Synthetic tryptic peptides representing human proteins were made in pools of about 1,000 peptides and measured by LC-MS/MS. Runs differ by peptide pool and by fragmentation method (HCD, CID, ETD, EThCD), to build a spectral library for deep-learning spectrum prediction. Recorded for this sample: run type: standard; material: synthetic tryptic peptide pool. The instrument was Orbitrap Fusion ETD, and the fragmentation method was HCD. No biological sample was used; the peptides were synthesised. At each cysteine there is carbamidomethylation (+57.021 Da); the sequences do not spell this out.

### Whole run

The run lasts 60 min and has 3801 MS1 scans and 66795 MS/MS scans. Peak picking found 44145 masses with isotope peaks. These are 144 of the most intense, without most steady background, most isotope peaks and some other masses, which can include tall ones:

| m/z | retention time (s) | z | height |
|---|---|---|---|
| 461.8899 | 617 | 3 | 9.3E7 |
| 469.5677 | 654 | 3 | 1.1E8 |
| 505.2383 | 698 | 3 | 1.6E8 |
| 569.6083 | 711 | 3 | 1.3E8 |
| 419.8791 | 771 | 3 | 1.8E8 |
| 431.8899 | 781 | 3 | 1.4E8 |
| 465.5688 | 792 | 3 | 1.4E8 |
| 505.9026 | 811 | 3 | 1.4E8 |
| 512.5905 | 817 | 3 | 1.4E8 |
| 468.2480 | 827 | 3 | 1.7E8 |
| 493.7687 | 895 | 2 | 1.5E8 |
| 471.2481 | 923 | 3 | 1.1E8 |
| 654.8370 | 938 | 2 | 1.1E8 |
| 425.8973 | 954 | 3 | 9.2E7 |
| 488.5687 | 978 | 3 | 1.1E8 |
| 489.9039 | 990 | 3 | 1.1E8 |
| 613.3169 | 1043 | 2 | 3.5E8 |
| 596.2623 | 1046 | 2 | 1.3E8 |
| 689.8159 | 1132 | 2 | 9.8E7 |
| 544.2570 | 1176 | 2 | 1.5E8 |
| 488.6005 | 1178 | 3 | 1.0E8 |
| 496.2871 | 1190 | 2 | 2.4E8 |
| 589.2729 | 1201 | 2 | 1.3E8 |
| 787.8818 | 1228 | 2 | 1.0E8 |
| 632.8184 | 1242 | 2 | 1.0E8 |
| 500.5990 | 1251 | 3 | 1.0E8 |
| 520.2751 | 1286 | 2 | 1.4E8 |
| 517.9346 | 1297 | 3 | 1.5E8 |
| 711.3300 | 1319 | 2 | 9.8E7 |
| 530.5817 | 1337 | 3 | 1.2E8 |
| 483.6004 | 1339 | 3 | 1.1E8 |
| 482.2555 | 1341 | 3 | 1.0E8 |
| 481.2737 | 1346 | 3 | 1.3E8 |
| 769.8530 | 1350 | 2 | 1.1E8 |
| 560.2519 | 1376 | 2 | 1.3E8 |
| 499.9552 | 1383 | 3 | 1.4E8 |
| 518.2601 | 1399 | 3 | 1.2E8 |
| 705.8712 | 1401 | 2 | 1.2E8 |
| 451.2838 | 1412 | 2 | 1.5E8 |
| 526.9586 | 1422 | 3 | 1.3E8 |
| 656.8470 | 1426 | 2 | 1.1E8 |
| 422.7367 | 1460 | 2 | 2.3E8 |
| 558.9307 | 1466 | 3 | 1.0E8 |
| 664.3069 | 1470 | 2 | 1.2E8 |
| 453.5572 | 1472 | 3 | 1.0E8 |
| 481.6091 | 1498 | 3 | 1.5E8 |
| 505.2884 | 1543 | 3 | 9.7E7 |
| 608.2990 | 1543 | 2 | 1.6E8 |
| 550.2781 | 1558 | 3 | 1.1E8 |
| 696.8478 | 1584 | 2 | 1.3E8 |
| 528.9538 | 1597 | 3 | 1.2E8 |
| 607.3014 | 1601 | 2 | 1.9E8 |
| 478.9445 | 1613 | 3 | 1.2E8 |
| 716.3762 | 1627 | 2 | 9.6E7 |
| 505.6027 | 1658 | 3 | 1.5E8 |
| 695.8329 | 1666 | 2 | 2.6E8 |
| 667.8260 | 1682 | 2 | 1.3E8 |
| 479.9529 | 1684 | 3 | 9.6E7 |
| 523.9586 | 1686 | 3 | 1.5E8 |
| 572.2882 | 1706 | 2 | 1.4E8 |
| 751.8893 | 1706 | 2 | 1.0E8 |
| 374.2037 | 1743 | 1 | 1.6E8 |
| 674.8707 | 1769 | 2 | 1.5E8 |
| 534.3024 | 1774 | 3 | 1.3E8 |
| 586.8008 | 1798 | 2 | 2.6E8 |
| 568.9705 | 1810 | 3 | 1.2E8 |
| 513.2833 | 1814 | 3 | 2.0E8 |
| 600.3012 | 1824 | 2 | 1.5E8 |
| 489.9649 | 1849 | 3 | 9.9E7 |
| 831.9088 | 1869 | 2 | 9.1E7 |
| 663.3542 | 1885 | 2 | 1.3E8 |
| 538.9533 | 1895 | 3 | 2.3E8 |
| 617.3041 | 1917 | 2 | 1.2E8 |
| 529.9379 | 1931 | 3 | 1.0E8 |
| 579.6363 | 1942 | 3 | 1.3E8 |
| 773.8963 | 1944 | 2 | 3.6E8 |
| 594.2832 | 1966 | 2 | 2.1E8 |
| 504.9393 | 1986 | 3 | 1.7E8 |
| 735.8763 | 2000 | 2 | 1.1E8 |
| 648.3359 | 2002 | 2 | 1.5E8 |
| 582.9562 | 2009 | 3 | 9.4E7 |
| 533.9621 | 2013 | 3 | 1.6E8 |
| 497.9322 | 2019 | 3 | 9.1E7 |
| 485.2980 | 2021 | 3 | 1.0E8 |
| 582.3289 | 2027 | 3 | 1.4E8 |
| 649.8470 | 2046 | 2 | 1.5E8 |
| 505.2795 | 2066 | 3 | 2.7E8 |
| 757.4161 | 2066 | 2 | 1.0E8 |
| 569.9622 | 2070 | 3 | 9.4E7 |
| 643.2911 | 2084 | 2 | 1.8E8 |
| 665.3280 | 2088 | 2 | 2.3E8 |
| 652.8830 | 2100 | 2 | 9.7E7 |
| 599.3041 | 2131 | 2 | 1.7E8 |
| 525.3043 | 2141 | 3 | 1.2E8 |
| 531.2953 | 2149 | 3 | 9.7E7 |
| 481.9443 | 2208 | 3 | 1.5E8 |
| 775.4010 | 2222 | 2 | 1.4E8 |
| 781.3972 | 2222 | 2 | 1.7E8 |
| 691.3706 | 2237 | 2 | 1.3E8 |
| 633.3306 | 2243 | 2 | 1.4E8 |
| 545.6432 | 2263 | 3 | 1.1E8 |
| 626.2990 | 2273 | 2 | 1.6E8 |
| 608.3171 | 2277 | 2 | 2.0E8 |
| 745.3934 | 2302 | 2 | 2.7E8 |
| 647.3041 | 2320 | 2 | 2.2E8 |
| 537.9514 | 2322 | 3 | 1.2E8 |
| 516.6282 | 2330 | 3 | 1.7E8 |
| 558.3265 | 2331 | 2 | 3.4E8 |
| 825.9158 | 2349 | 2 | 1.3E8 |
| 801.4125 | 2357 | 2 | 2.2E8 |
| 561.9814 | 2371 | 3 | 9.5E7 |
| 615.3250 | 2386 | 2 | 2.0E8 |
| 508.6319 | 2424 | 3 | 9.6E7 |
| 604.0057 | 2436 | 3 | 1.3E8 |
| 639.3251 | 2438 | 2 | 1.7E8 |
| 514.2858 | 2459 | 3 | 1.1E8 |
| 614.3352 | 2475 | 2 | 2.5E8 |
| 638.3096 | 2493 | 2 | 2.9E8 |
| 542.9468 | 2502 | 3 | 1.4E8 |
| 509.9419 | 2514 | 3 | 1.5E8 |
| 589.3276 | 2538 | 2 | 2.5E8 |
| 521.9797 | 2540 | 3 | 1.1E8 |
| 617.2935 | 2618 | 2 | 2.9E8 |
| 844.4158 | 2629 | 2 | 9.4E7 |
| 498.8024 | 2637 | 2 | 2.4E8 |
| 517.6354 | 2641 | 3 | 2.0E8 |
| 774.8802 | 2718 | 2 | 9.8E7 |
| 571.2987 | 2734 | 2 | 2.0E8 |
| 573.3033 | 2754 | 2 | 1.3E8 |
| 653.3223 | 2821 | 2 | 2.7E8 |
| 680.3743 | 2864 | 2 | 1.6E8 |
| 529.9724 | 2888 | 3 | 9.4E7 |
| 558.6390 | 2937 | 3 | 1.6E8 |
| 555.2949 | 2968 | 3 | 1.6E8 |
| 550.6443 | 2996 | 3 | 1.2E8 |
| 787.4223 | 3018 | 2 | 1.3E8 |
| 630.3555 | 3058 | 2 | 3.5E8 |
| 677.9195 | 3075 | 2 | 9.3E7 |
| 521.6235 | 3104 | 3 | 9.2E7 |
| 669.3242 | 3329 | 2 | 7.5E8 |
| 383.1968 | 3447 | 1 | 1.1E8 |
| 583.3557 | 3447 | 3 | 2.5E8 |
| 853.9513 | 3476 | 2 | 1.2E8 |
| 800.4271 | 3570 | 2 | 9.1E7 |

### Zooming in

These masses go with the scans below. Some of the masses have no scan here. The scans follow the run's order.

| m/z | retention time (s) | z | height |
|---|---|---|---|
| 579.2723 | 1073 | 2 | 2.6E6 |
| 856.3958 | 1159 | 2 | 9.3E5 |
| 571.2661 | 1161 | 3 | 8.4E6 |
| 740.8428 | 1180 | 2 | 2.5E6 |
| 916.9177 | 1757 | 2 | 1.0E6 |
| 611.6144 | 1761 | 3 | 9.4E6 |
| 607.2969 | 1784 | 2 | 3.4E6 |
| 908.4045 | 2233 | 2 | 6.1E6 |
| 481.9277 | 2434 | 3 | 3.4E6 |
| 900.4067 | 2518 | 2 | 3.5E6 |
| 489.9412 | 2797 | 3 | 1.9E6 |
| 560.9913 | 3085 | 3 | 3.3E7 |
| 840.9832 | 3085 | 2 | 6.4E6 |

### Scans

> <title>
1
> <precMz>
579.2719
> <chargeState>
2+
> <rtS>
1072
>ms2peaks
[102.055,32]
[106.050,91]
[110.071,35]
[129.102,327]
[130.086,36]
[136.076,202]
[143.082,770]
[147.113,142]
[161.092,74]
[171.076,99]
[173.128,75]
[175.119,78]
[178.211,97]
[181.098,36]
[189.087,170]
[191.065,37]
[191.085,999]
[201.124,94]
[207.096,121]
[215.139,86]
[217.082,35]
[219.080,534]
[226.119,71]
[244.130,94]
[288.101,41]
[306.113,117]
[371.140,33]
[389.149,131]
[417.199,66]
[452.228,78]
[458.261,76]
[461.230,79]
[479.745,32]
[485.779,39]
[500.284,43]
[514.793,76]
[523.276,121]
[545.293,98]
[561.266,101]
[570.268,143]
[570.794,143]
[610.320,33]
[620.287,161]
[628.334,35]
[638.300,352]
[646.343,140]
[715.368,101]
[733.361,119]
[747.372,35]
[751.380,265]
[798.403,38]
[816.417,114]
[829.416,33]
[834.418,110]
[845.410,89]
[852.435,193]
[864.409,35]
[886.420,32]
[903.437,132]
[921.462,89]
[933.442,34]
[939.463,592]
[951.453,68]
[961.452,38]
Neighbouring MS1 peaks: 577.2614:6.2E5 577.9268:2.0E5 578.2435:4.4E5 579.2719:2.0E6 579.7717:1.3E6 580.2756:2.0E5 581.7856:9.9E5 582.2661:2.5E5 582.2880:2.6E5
Peak assignments: 106.050 -> y1, 189.087 -> y2-18, 191.085 -> a2, 207.096 -> y2, 215.139 -> TL internal, 219.080 -> b2, 244.130 -> DK internal, 288.101 -> b3-18, 306.113 -> b3, 389.149 -> b4-18, 417.199 -> STLD internal, 458.261 -> TLDK internal, 461.230 -> y9-18(2+), 523.276 -> y5, 570.268 -> prec-18(2+), 620.287 -> y6-18, 638.300 -> y6, 733.361 -> y7-18, 751.380 -> y7, 834.418 -> y8-18, 852.435 -> y8, 864.409 -> b8, 921.462 -> y9-18, 933.442 -> b9-18, 939.463 -> y9, 951.453 -> b9
Putative IDs:
1. SMSTLDKTSTS, 0.99

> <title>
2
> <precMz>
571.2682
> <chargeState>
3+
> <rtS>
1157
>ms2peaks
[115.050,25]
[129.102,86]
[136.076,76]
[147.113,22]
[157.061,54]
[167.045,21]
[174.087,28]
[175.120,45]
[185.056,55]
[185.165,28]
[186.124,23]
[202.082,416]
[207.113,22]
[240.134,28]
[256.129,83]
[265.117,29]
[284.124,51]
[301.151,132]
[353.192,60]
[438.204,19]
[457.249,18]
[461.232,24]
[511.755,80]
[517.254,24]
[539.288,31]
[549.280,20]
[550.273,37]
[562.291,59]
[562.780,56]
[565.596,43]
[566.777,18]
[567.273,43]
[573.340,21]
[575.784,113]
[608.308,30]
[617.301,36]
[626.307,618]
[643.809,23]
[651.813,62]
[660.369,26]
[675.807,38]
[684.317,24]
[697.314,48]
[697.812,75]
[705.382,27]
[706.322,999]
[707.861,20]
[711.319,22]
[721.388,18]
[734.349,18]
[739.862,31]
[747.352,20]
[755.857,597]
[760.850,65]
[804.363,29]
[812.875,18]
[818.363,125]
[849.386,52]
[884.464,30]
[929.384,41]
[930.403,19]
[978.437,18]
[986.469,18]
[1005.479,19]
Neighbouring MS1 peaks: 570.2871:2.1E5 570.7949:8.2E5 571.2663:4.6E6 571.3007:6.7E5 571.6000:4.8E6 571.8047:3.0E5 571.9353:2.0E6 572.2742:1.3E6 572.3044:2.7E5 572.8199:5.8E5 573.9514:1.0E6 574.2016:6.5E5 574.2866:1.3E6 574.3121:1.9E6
Peak assignments: 174.087 -> a2, 175.120 -> y1, 185.056 -> b2-17, 202.082 -> b2, 284.124 -> b3-17, 301.151 -> b3, 353.192 -> y5(2+), 461.232 -> y7(2+), 511.755 -> y8(2+), 549.280 -> y4, 565.596 -> prec-17(3+), 566.777 -> y9-18(2+), 567.273 -> y9-17(2+), 575.784 -> y9(2+), 617.301 -> y10-18(2+), 626.307 -> y10(2+), 697.314 -> y11-18(2+), 697.812 -> y11-17(2+), 705.382 -> y5, 706.322 -> y11(2+), 747.352 -> y12-17(2+), 755.857 -> y12(2+), 804.363 -> y13-17(2+), 812.875 -> y13(2+), 1005.479 -> y8-17
Putative IDs:
1. SNVCTQTTDRSTWR, 0.99

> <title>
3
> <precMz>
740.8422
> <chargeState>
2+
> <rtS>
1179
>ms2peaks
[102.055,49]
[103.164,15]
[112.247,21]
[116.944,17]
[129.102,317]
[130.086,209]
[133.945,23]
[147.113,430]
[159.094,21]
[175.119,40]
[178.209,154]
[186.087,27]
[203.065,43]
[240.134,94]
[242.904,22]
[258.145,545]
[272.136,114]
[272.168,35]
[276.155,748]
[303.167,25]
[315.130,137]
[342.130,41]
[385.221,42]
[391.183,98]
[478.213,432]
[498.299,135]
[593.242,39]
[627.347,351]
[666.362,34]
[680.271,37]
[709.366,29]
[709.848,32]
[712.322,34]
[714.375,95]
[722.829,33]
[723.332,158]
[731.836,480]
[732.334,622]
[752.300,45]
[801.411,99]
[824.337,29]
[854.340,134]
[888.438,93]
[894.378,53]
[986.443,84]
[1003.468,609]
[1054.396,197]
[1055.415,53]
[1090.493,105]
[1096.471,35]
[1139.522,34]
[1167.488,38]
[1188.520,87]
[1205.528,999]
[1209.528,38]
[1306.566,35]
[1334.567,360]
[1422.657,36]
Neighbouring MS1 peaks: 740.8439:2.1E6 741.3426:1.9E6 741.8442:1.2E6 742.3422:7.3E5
Peak assignments: 102.055 -> immonium E, 129.102 -> y1-18, 130.086 -> y1-17, 147.113 -> y1, 203.065 -> SD internal, 258.145 -> y2-18, 272.136 -> b2, 276.155 -> y2, 385.221 -> b3, 391.183 -> y3, 478.213 -> y4, 498.299 -> b4, 593.242 -> y5, 627.347 -> b5, 680.271 -> y6, 714.375 -> b6, 731.836 -> prec-18(2+), 732.334 -> prec-17(2+), 801.411 -> b7, 854.340 -> y8, 888.438 -> b8, 986.443 -> b9-17, 1003.468 -> b9, 1090.493 -> b10, 1096.471 -> y10, 1205.528 -> b11, 1306.566 -> y12-18, 1334.567 -> b12
Putative IDs:
1. RDLLESSSDSDEK, 0.99

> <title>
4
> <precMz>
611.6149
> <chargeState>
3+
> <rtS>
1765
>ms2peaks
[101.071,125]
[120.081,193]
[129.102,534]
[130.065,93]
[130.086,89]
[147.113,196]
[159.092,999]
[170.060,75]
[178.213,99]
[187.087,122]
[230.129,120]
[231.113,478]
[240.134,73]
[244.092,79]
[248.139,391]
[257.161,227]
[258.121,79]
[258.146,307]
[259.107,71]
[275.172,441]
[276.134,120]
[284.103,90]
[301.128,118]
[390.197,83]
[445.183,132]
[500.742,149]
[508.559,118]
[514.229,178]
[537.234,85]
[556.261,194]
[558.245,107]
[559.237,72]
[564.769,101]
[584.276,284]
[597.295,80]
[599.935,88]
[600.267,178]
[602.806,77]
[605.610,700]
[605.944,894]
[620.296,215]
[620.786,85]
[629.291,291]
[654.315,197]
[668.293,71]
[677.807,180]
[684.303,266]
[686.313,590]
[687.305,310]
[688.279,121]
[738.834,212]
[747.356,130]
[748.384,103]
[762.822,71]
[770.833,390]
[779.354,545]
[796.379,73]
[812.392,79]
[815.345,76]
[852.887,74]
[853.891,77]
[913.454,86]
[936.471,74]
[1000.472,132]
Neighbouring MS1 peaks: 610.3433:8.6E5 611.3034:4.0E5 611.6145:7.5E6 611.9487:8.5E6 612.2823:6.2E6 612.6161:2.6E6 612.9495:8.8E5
Peak assignments: 101.071 -> a1, 120.081 -> immonium F, 129.102 -> y1-18, 130.086 -> y1-17, 147.113 -> y1, 159.092 -> immonium W, 187.087 -> y3-17(2+), 244.092 -> NE internal, 248.139 -> a2, 257.161 -> y2-18, 258.121 -> b2-18, 258.146 -> y2-17, 259.107 -> b2-17, 275.172 -> y2, 276.134 -> b2, 301.128 -> WN internal, 390.197 -> y3, 445.183 -> b3-17, 500.742 -> y8(2+), 537.234 -> y4, 556.261 -> y9-17(2+), 558.245 -> b4-18, 564.769 -> y9(2+), 597.295 -> y10-64(2+), 605.610 -> prec-18(3+), 605.944 -> prec-17(3+), 620.296 -> y5-64, 620.786 -> y10-17(2+), 629.291 -> y10(2+), 654.315 -> y11-64(2+), 677.807 -> y11-17(2+), 684.303 -> y5, 686.313 -> y11(2+), 688.279 -> b5-17, 747.356 -> y12-64(2+), 770.833 -> b12-18(2+), 779.354 -> y12(2+), 812.392 -> y6, 815.345 -> b6-18, 852.887 -> y13(2+), 936.471 -> y8-64, 1000.472 -> y8
Putative IDs:
1. QFWNEQSTKFM(ox)DQK, 0.99

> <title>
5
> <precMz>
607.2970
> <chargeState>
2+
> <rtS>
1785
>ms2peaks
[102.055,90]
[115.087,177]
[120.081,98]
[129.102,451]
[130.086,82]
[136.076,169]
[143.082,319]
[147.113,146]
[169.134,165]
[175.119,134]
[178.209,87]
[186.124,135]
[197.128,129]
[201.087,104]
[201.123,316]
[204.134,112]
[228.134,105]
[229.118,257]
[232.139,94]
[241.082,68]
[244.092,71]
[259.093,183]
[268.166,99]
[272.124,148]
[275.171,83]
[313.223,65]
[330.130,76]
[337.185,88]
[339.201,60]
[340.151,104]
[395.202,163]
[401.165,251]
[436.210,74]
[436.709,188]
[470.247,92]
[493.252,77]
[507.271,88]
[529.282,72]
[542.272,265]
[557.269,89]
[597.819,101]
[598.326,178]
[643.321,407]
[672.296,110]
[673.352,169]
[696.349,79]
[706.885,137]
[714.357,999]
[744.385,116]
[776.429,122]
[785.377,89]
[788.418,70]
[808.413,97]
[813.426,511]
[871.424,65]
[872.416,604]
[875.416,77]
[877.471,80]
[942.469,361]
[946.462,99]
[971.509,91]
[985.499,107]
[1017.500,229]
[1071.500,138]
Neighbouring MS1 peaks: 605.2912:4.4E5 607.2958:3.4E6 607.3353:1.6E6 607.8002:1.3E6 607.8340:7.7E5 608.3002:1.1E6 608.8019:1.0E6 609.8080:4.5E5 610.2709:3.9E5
Peak assignments: 102.055 -> immonium E, 115.087 -> a2, 120.081 -> immonium F, 136.076 -> immonium Y, 143.082 -> b2, 175.119 -> y1, 201.087 -> AE internal, 201.123 -> EV-28 internal, 229.118 -> EV internal, 232.139 -> y2, 241.082 -> EE-18 internal, 259.093 -> EE internal, 272.124 -> b3, 330.130 -> AEE internal, 395.202 -> y3, 401.165 -> b4, 542.272 -> y4, 643.321 -> y5, 696.349 -> y6-18, 714.357 -> y6, 813.426 -> y7, 942.469 -> y8, 1071.500 -> y9
Putative IDs:
1. AAEEVATFYGR, 0.99

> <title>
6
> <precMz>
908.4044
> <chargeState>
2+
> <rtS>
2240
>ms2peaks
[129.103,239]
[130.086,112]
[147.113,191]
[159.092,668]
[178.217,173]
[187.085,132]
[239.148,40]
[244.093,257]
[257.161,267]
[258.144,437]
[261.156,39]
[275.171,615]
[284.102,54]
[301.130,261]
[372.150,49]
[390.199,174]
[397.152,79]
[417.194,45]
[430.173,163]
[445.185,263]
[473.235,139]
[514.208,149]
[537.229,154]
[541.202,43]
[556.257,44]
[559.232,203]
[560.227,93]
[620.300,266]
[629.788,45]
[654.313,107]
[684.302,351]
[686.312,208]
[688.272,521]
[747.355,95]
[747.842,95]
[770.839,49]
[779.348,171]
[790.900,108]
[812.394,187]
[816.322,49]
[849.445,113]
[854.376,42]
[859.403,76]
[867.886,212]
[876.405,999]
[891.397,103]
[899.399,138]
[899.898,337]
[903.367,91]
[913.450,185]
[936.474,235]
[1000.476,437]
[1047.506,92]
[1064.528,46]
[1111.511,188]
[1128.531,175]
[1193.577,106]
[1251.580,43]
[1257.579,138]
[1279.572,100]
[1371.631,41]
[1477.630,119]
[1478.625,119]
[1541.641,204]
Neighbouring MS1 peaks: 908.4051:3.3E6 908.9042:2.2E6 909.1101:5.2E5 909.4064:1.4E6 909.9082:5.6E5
Against scan 4, this peptide measures about 17.03 Da lighter. Recurring here: that scan's y2, y3, y4, y5, y6, y8, y11(2+) and y12(2+).
Peak assignments: 129.103 -> y1-18, 130.086 -> y1-17, 147.113 -> y1, 159.092 -> immonium W, 244.093 -> NE internal, 257.161 -> y2-18, 258.144 -> y2-17, 275.171 -> y2, 301.130 -> WN internal, 372.150 -> NEQ internal, 390.199 -> y3, 417.194 -> a3, 430.173 -> WNE internal, 445.185 -> b3, 473.235 -> y4-64, 537.229 -> y4, 556.257 -> y9-17(2+), 559.232 -> b4, 560.227 -> b4 iso1, 620.300 -> y10-18(2+), 654.313 -> y11-64(2+), 684.302 -> y5, 686.312 -> y11(2+), 688.272 -> b5, 747.355 -> y12-64(2+), 770.839 -> y12-17(2+), 779.348 -> y12(2+), 812.394 -> y6, 816.322 -> b6, 849.445 -> y7-64, 876.405 -> prec-64(2+), 899.399 -> prec-18(2+), 899.898 -> prec-17(2+), 903.367 -> b7, 913.450 -> y7, 936.474 -> y8-64, 1000.476 -> y8, 1064.528 -> y9-64, 1111.511 -> y9-17, 1128.531 -> y9, 1193.577 -> y10-64, 1251.580 -> a10, 1257.579 -> y10, 1279.572 -> b10, 1371.631 -> y11, 1477.630 -> b12-64, 1478.625 -> b12-64 iso1, 1541.641 -> b12
Putative IDs:
1. (pyro)-QFWNEQSTKFM(ox)DQK, 0.99

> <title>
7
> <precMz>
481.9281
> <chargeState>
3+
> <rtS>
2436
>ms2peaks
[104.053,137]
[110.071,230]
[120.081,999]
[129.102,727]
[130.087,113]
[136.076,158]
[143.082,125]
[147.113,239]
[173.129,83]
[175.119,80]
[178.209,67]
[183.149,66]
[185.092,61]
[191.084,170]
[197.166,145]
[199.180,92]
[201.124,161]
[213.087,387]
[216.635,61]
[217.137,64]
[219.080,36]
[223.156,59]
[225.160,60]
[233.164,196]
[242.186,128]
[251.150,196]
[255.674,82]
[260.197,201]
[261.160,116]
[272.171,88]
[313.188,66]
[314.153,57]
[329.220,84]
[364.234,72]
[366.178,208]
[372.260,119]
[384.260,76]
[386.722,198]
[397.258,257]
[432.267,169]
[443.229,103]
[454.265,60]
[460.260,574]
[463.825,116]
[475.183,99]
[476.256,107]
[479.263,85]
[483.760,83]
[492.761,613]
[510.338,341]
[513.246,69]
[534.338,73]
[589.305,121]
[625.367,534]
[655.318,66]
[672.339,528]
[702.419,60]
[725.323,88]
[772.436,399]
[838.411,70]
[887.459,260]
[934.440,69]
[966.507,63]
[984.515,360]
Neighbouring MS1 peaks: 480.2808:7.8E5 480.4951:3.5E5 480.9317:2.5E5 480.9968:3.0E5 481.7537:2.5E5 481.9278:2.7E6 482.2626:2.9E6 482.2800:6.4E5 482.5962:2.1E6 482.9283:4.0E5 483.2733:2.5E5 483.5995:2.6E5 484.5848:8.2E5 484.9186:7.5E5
Peak assignments: 104.053 -> immonium M, 110.071 -> immonium H, 120.081 -> immonium F, 129.102 -> y1-18, 130.087 -> y1-17, 147.113 -> y1, 173.129 -> IS-28 internal, 185.092 -> PD-28 internal, 191.084 -> SM-28 internal, 201.124 -> IS internal, 213.087 -> PD internal, 219.080 -> SM internal, 223.156 -> LH-28 internal, 225.160 -> b2-17, 242.186 -> b2, 251.150 -> LH internal, 255.674 -> y4(2+), 260.197 -> y2, 313.188 -> y5(2+), 329.220 -> b3, 364.234 -> LHL internal, 366.178 -> DLH internal, 386.722 -> y6(2+), 397.258 -> y3, 432.267 -> a4, 443.229 -> b4-17, 460.260 -> b4, 475.183 -> PDFD internal, 476.256 -> prec-17(3+), 479.263 -> DLHL internal, 483.760 -> y8-18(2+), 492.761 -> y8(2+), 510.338 -> y4, 513.246 -> FDLH internal, 625.367 -> y5, 655.318 -> b6-17, 672.339 -> b6, 725.323 -> PDFDLH internal, 772.436 -> y6, 887.459 -> y7, 934.440 -> b8, 966.507 -> y8-18, 984.515 -> y8
Putative IDs:
1. KISMPDFDLHLK, 0.99

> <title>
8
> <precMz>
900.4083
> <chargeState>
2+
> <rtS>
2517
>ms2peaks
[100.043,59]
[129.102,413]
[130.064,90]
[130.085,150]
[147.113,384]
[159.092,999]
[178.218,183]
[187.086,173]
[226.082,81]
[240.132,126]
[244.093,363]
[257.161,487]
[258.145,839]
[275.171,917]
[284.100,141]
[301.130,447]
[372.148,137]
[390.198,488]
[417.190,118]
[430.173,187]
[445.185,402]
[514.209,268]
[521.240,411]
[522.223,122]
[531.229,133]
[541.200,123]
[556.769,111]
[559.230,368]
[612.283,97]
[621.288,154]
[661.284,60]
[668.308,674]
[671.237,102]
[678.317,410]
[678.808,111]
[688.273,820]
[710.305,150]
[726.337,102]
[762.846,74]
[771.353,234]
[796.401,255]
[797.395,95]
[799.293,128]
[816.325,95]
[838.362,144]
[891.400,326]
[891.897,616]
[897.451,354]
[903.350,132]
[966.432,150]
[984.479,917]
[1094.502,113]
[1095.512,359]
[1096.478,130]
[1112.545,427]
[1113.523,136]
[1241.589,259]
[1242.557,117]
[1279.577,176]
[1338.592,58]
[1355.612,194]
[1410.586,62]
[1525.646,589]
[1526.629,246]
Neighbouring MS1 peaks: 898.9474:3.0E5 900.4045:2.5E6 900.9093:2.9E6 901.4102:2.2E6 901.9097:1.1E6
Compared with scan 6, the neutral mass is about 15.99 Da lighter. Shared peaks include that scan's b4, b5, b6, b7, b10, y1, y2 and y3. Shifted by that mass: that scan's b12 to 1525.646, y4 to 521.240, y5 to 668.308, y6 to 796.401, y7 to 897.451.
Peak assignments: 129.102 -> y1-18, 130.085 -> y1-17, 147.113 -> y1, 159.092 -> immonium W, 226.082 -> NE-18 internal, 244.093 -> NE internal, 257.161 -> y2-18, 258.145 -> y2-17, 275.171 -> y2, 301.130 -> WN internal, 372.148 -> NEQ internal, 390.198 -> y3, 417.190 -> a3, 430.173 -> WNE internal, 445.185 -> b3, 521.240 -> y4, 531.229 -> a4, 556.769 -> y9(2+), 559.230 -> b4, 612.283 -> y10-18(2+), 621.288 -> y10(2+), 668.308 -> y5, 671.237 -> b5-17, 678.317 -> y11(2+), 678.808 -> y11(2+) iso1, 688.273 -> b5, 762.846 -> y12-17(2+), 771.353 -> y12(2+), 796.401 -> y6, 797.395 -> y6 iso1, 799.293 -> b6-17, 816.325 -> b6, 891.400 -> prec-18(2+), 891.897 -> prec-17(2+), 897.451 -> y7, 903.350 -> b7, 984.479 -> y8, 1095.512 -> y9-17, 1112.545 -> y9, 1241.589 -> y10, 1279.577 -> b10, 1338.592 -> y11-17, 1355.612 -> y11, 1525.646 -> b12, 1526.629 -> b12 iso1
Putative IDs:
1. (pyro)-QFWNEQSTKFMDQK, 0.99

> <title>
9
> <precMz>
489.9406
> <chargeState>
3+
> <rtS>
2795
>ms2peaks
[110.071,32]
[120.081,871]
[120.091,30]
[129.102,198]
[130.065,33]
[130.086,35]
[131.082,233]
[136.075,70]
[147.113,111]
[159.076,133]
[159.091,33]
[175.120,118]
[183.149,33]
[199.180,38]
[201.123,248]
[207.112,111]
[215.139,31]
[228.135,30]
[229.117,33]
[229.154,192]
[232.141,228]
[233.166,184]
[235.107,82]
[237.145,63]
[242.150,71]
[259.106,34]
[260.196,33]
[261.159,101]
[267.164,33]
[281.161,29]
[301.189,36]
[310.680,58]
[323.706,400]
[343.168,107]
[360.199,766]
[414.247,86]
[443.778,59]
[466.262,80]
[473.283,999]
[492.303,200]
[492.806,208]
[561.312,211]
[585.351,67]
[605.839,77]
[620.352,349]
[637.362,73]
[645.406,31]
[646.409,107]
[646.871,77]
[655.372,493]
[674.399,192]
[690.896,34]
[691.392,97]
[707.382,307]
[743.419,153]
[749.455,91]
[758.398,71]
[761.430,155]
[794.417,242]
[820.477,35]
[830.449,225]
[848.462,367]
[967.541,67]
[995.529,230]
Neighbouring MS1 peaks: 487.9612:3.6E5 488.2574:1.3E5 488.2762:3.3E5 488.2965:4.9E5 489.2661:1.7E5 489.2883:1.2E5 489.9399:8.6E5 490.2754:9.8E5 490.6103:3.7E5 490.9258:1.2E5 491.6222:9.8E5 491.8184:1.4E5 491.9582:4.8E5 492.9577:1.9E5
Peak assignments: 120.081 -> immonium F, 131.082 -> a2, 159.076 -> b2, 175.120 -> y1, 201.123 -> LS internal, 207.112 -> SF-28 internal, 232.141 -> y2, 233.166 -> FL-28 internal, 235.107 -> SF internal, 237.145 -> y4(2+), 242.150 -> LQ internal, 261.159 -> FL internal, 281.161 -> b5(2+), 310.680 -> y5(2+), 360.199 -> y3, 414.247 -> b4, 473.283 -> y4, 561.312 -> b5, 605.839 -> y10(2+), 620.352 -> y5, 646.409 -> a6, 655.372 -> y11(2+), 674.399 -> b6, 690.896 -> y12(2+), 707.382 -> y6, 743.419 -> b7-18, 761.430 -> b7, 794.417 -> y7, 820.477 -> a8, 830.449 -> b8-18, 848.462 -> b8, 967.541 -> a9, 995.529 -> b9
Putative IDs:
1. SAVRFLSSFLQGR, 0.99

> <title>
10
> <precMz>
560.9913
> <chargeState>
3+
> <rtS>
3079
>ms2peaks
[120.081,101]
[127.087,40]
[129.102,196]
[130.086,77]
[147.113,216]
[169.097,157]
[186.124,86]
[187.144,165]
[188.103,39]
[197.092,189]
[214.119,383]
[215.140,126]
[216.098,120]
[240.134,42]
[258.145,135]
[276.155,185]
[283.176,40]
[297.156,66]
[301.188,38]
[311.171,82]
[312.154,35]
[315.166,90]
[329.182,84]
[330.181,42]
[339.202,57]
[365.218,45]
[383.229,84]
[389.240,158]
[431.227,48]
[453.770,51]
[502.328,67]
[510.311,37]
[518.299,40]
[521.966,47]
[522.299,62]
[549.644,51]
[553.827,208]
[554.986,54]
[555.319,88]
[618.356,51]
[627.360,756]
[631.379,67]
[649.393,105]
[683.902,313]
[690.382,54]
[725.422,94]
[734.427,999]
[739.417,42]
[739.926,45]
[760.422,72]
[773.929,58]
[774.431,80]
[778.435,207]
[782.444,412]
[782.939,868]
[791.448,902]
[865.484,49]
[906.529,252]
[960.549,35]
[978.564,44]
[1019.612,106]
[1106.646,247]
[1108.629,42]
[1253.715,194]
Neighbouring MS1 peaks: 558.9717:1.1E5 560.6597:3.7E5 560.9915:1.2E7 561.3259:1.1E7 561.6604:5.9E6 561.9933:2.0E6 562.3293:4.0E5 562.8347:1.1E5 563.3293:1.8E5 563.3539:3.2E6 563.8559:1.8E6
Peak assignments: 120.081 -> immonium F, 129.102 -> y1-18, 130.086 -> y1-17, 147.113 -> y1, 186.124 -> a2, 187.144 -> TL-28 internal, 188.103 -> NT-28 internal, 197.092 -> b2-17, 214.119 -> b2, 215.140 -> TL internal, 216.098 -> NT internal, 258.145 -> y2-18, 276.155 -> y2, 297.156 -> b3-18, 311.171 -> NTL-18 internal, 315.166 -> b3, 329.182 -> NTL internal, 330.181 -> NTL internal iso1, 389.240 -> y3, 453.770 -> y7(2+), 502.328 -> y4, 510.311 -> y8(2+), 518.299 -> IKEF internal, 553.827 -> y9(2+), 554.986 -> prec-18(3+), 555.319 -> prec-17(3+), 618.356 -> y10-18(2+), 627.360 -> y10(2+), 631.379 -> y5-18, 649.393 -> y5, 683.902 -> y11(2+), 725.422 -> y12-18(2+), 734.427 -> y12(2+), 760.422 -> y6-18, 778.435 -> y6, 782.444 -> y13-18(2+), 782.939 -> y13-17(2+), 791.448 -> y13(2+), 906.529 -> y7, 1019.612 -> y8, 1106.646 -> y9, 1253.715 -> y10
Putative IDs:
1. VNTLFSIKEFILEK, 0.99

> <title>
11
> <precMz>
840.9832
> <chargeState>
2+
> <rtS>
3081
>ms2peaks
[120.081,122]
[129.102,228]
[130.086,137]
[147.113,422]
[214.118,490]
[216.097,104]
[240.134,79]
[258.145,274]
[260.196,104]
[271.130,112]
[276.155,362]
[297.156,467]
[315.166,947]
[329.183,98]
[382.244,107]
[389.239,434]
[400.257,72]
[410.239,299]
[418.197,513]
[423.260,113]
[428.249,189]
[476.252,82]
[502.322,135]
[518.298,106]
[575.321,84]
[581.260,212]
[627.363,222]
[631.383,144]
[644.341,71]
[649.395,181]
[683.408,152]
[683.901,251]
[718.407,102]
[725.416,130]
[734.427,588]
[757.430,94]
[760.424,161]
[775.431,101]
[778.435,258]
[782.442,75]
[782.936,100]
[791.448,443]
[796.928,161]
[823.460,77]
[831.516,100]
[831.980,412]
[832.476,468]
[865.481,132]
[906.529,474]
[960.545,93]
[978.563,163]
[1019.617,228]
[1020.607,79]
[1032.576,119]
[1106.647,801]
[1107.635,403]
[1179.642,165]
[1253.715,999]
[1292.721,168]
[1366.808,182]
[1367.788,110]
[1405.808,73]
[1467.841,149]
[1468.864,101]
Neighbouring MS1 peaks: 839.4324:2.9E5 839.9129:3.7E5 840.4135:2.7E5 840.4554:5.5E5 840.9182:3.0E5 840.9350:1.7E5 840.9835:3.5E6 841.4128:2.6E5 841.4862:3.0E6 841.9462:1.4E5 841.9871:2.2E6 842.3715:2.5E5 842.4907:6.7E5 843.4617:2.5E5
The same neutral mass as scan 10, at another charge and at about the same time. The peaks in common include that scan's y7, y8, y9, y10, y10(2+), y11(2+), y12(2+) and y13(2+).
Peak assignments: 120.081 -> immonium F, 129.102 -> y1-18, 130.086 -> y1-17, 147.113 -> y1, 214.118 -> b2, 216.097 -> NT internal, 258.145 -> y2-18, 276.155 -> y2, 297.156 -> b3-18, 315.166 -> b3, 329.183 -> NTL internal, 389.239 -> y3, 400.257 -> a4, 410.239 -> b4-18, 428.249 -> b4, 476.252 -> NTLF internal, 502.322 -> y4, 518.298 -> IKEF internal, 575.321 -> b5, 627.363 -> y10(2+), 631.383 -> y5-18, 644.341 -> b6-18, 649.395 -> y5, 683.901 -> y11(2+), 725.416 -> y12-18(2+), 734.427 -> y12(2+), 757.430 -> b7-18, 760.424 -> y6-18, 775.431 -> b7, 778.435 -> y6, 782.442 -> y13-18(2+), 782.936 -> y13-17(2+), 791.448 -> y13(2+), 831.980 -> prec-18(2+), 832.476 -> prec-17(2+), 906.529 -> y7, 1019.617 -> y8, 1020.607 -> y8 iso1, 1032.576 -> b9, 1106.647 -> y9, 1107.635 -> y9 iso1, 1179.642 -> b10, 1253.715 -> y10, 1292.721 -> b11, 1366.808 -> y11, 1405.808 -> b12, 1467.841 -> y12, 1468.864 -> y12 iso1
Putative IDs:
1. VNTLFSIKEFILEK, 0.99

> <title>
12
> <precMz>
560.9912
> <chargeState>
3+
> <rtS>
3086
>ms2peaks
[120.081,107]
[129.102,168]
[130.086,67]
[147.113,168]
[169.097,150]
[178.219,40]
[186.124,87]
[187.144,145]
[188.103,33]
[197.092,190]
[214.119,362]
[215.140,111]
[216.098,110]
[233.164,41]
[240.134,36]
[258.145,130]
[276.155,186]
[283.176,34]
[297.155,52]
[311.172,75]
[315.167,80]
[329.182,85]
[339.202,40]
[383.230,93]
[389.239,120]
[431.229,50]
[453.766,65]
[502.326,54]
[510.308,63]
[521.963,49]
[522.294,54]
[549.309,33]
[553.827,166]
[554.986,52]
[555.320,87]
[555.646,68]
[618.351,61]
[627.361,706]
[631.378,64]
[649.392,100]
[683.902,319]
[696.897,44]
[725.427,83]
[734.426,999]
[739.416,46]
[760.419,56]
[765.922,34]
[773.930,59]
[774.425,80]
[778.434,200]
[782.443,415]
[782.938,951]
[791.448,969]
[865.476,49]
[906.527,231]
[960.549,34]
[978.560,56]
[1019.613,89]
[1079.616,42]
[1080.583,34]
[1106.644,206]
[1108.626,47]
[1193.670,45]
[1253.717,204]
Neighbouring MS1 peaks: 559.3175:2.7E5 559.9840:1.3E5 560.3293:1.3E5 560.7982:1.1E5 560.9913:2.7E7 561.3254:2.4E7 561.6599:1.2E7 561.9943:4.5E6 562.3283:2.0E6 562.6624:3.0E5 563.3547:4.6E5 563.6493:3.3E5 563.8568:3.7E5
Same neutral mass as scan 11, in a different charge state and at about the same time. The peaks in common include scan 11's y7, y8, y9, y10, y10(2+), y11(2+), y12(2+) and y13(2+).
Peak assignments: 120.081 -> immonium F, 129.102 -> y1-18, 130.086 -> y1-17, 147.113 -> y1, 186.124 -> a2, 187.144 -> TL-28 internal, 188.103 -> NT-28 internal, 197.092 -> b2-17, 214.119 -> b2, 215.140 -> TL internal, 216.098 -> NT internal, 258.145 -> y2-18, 276.155 -> y2, 297.155 -> b3-18, 311.172 -> NTL-18 internal, 315.167 -> b3, 329.182 -> NTL internal, 389.239 -> y3, 453.766 -> y7(2+), 502.326 -> y4, 510.308 -> y8(2+), 553.827 -> y9(2+), 554.986 -> prec-18(3+), 555.320 -> prec-17(3+), 555.646 -> prec-17(3+) iso1, 618.351 -> y10-18(2+), 627.361 -> y10(2+), 631.378 -> y5-18, 649.392 -> y5, 683.902 -> y11(2+), 725.427 -> y12-18(2+), 734.426 -> y12(2+), 760.419 -> y6-18, 778.434 -> y6, 782.443 -> y13-18(2+), 782.938 -> y13-17(2+), 791.448 -> y13(2+), 906.527 -> y7, 1019.613 -> y8, 1106.644 -> y9, 1253.717 -> y10
Putative IDs:
1. VNTLFSIKEFILEK, 0.99

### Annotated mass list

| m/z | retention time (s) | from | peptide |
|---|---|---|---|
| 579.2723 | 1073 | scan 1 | SMSTLDKTSTS |
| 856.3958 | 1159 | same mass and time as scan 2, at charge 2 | SNVCTQTTDRSTWR |
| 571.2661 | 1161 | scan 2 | SNVCTQTTDRSTWR |
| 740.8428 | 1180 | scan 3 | RDLLESSSDSDEK |
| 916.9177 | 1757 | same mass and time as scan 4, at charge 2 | QFWNEQSTKFM(ox)DQK |
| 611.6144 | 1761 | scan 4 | QFWNEQSTKFM(ox)DQK |
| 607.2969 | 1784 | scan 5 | AAEEVATFYGR |
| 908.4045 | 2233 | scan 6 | (pyro)-QFWNEQSTKFM(ox)DQK |
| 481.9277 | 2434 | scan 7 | KISMPDFDLHLK |
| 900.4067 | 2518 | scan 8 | (pyro)-QFWNEQSTKFMDQK |
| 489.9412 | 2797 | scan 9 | SAVRFLSSFLQGR |
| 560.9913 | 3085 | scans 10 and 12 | VNTLFSIKEFILEK |
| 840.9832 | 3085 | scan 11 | VNTLFSIKEFILEK |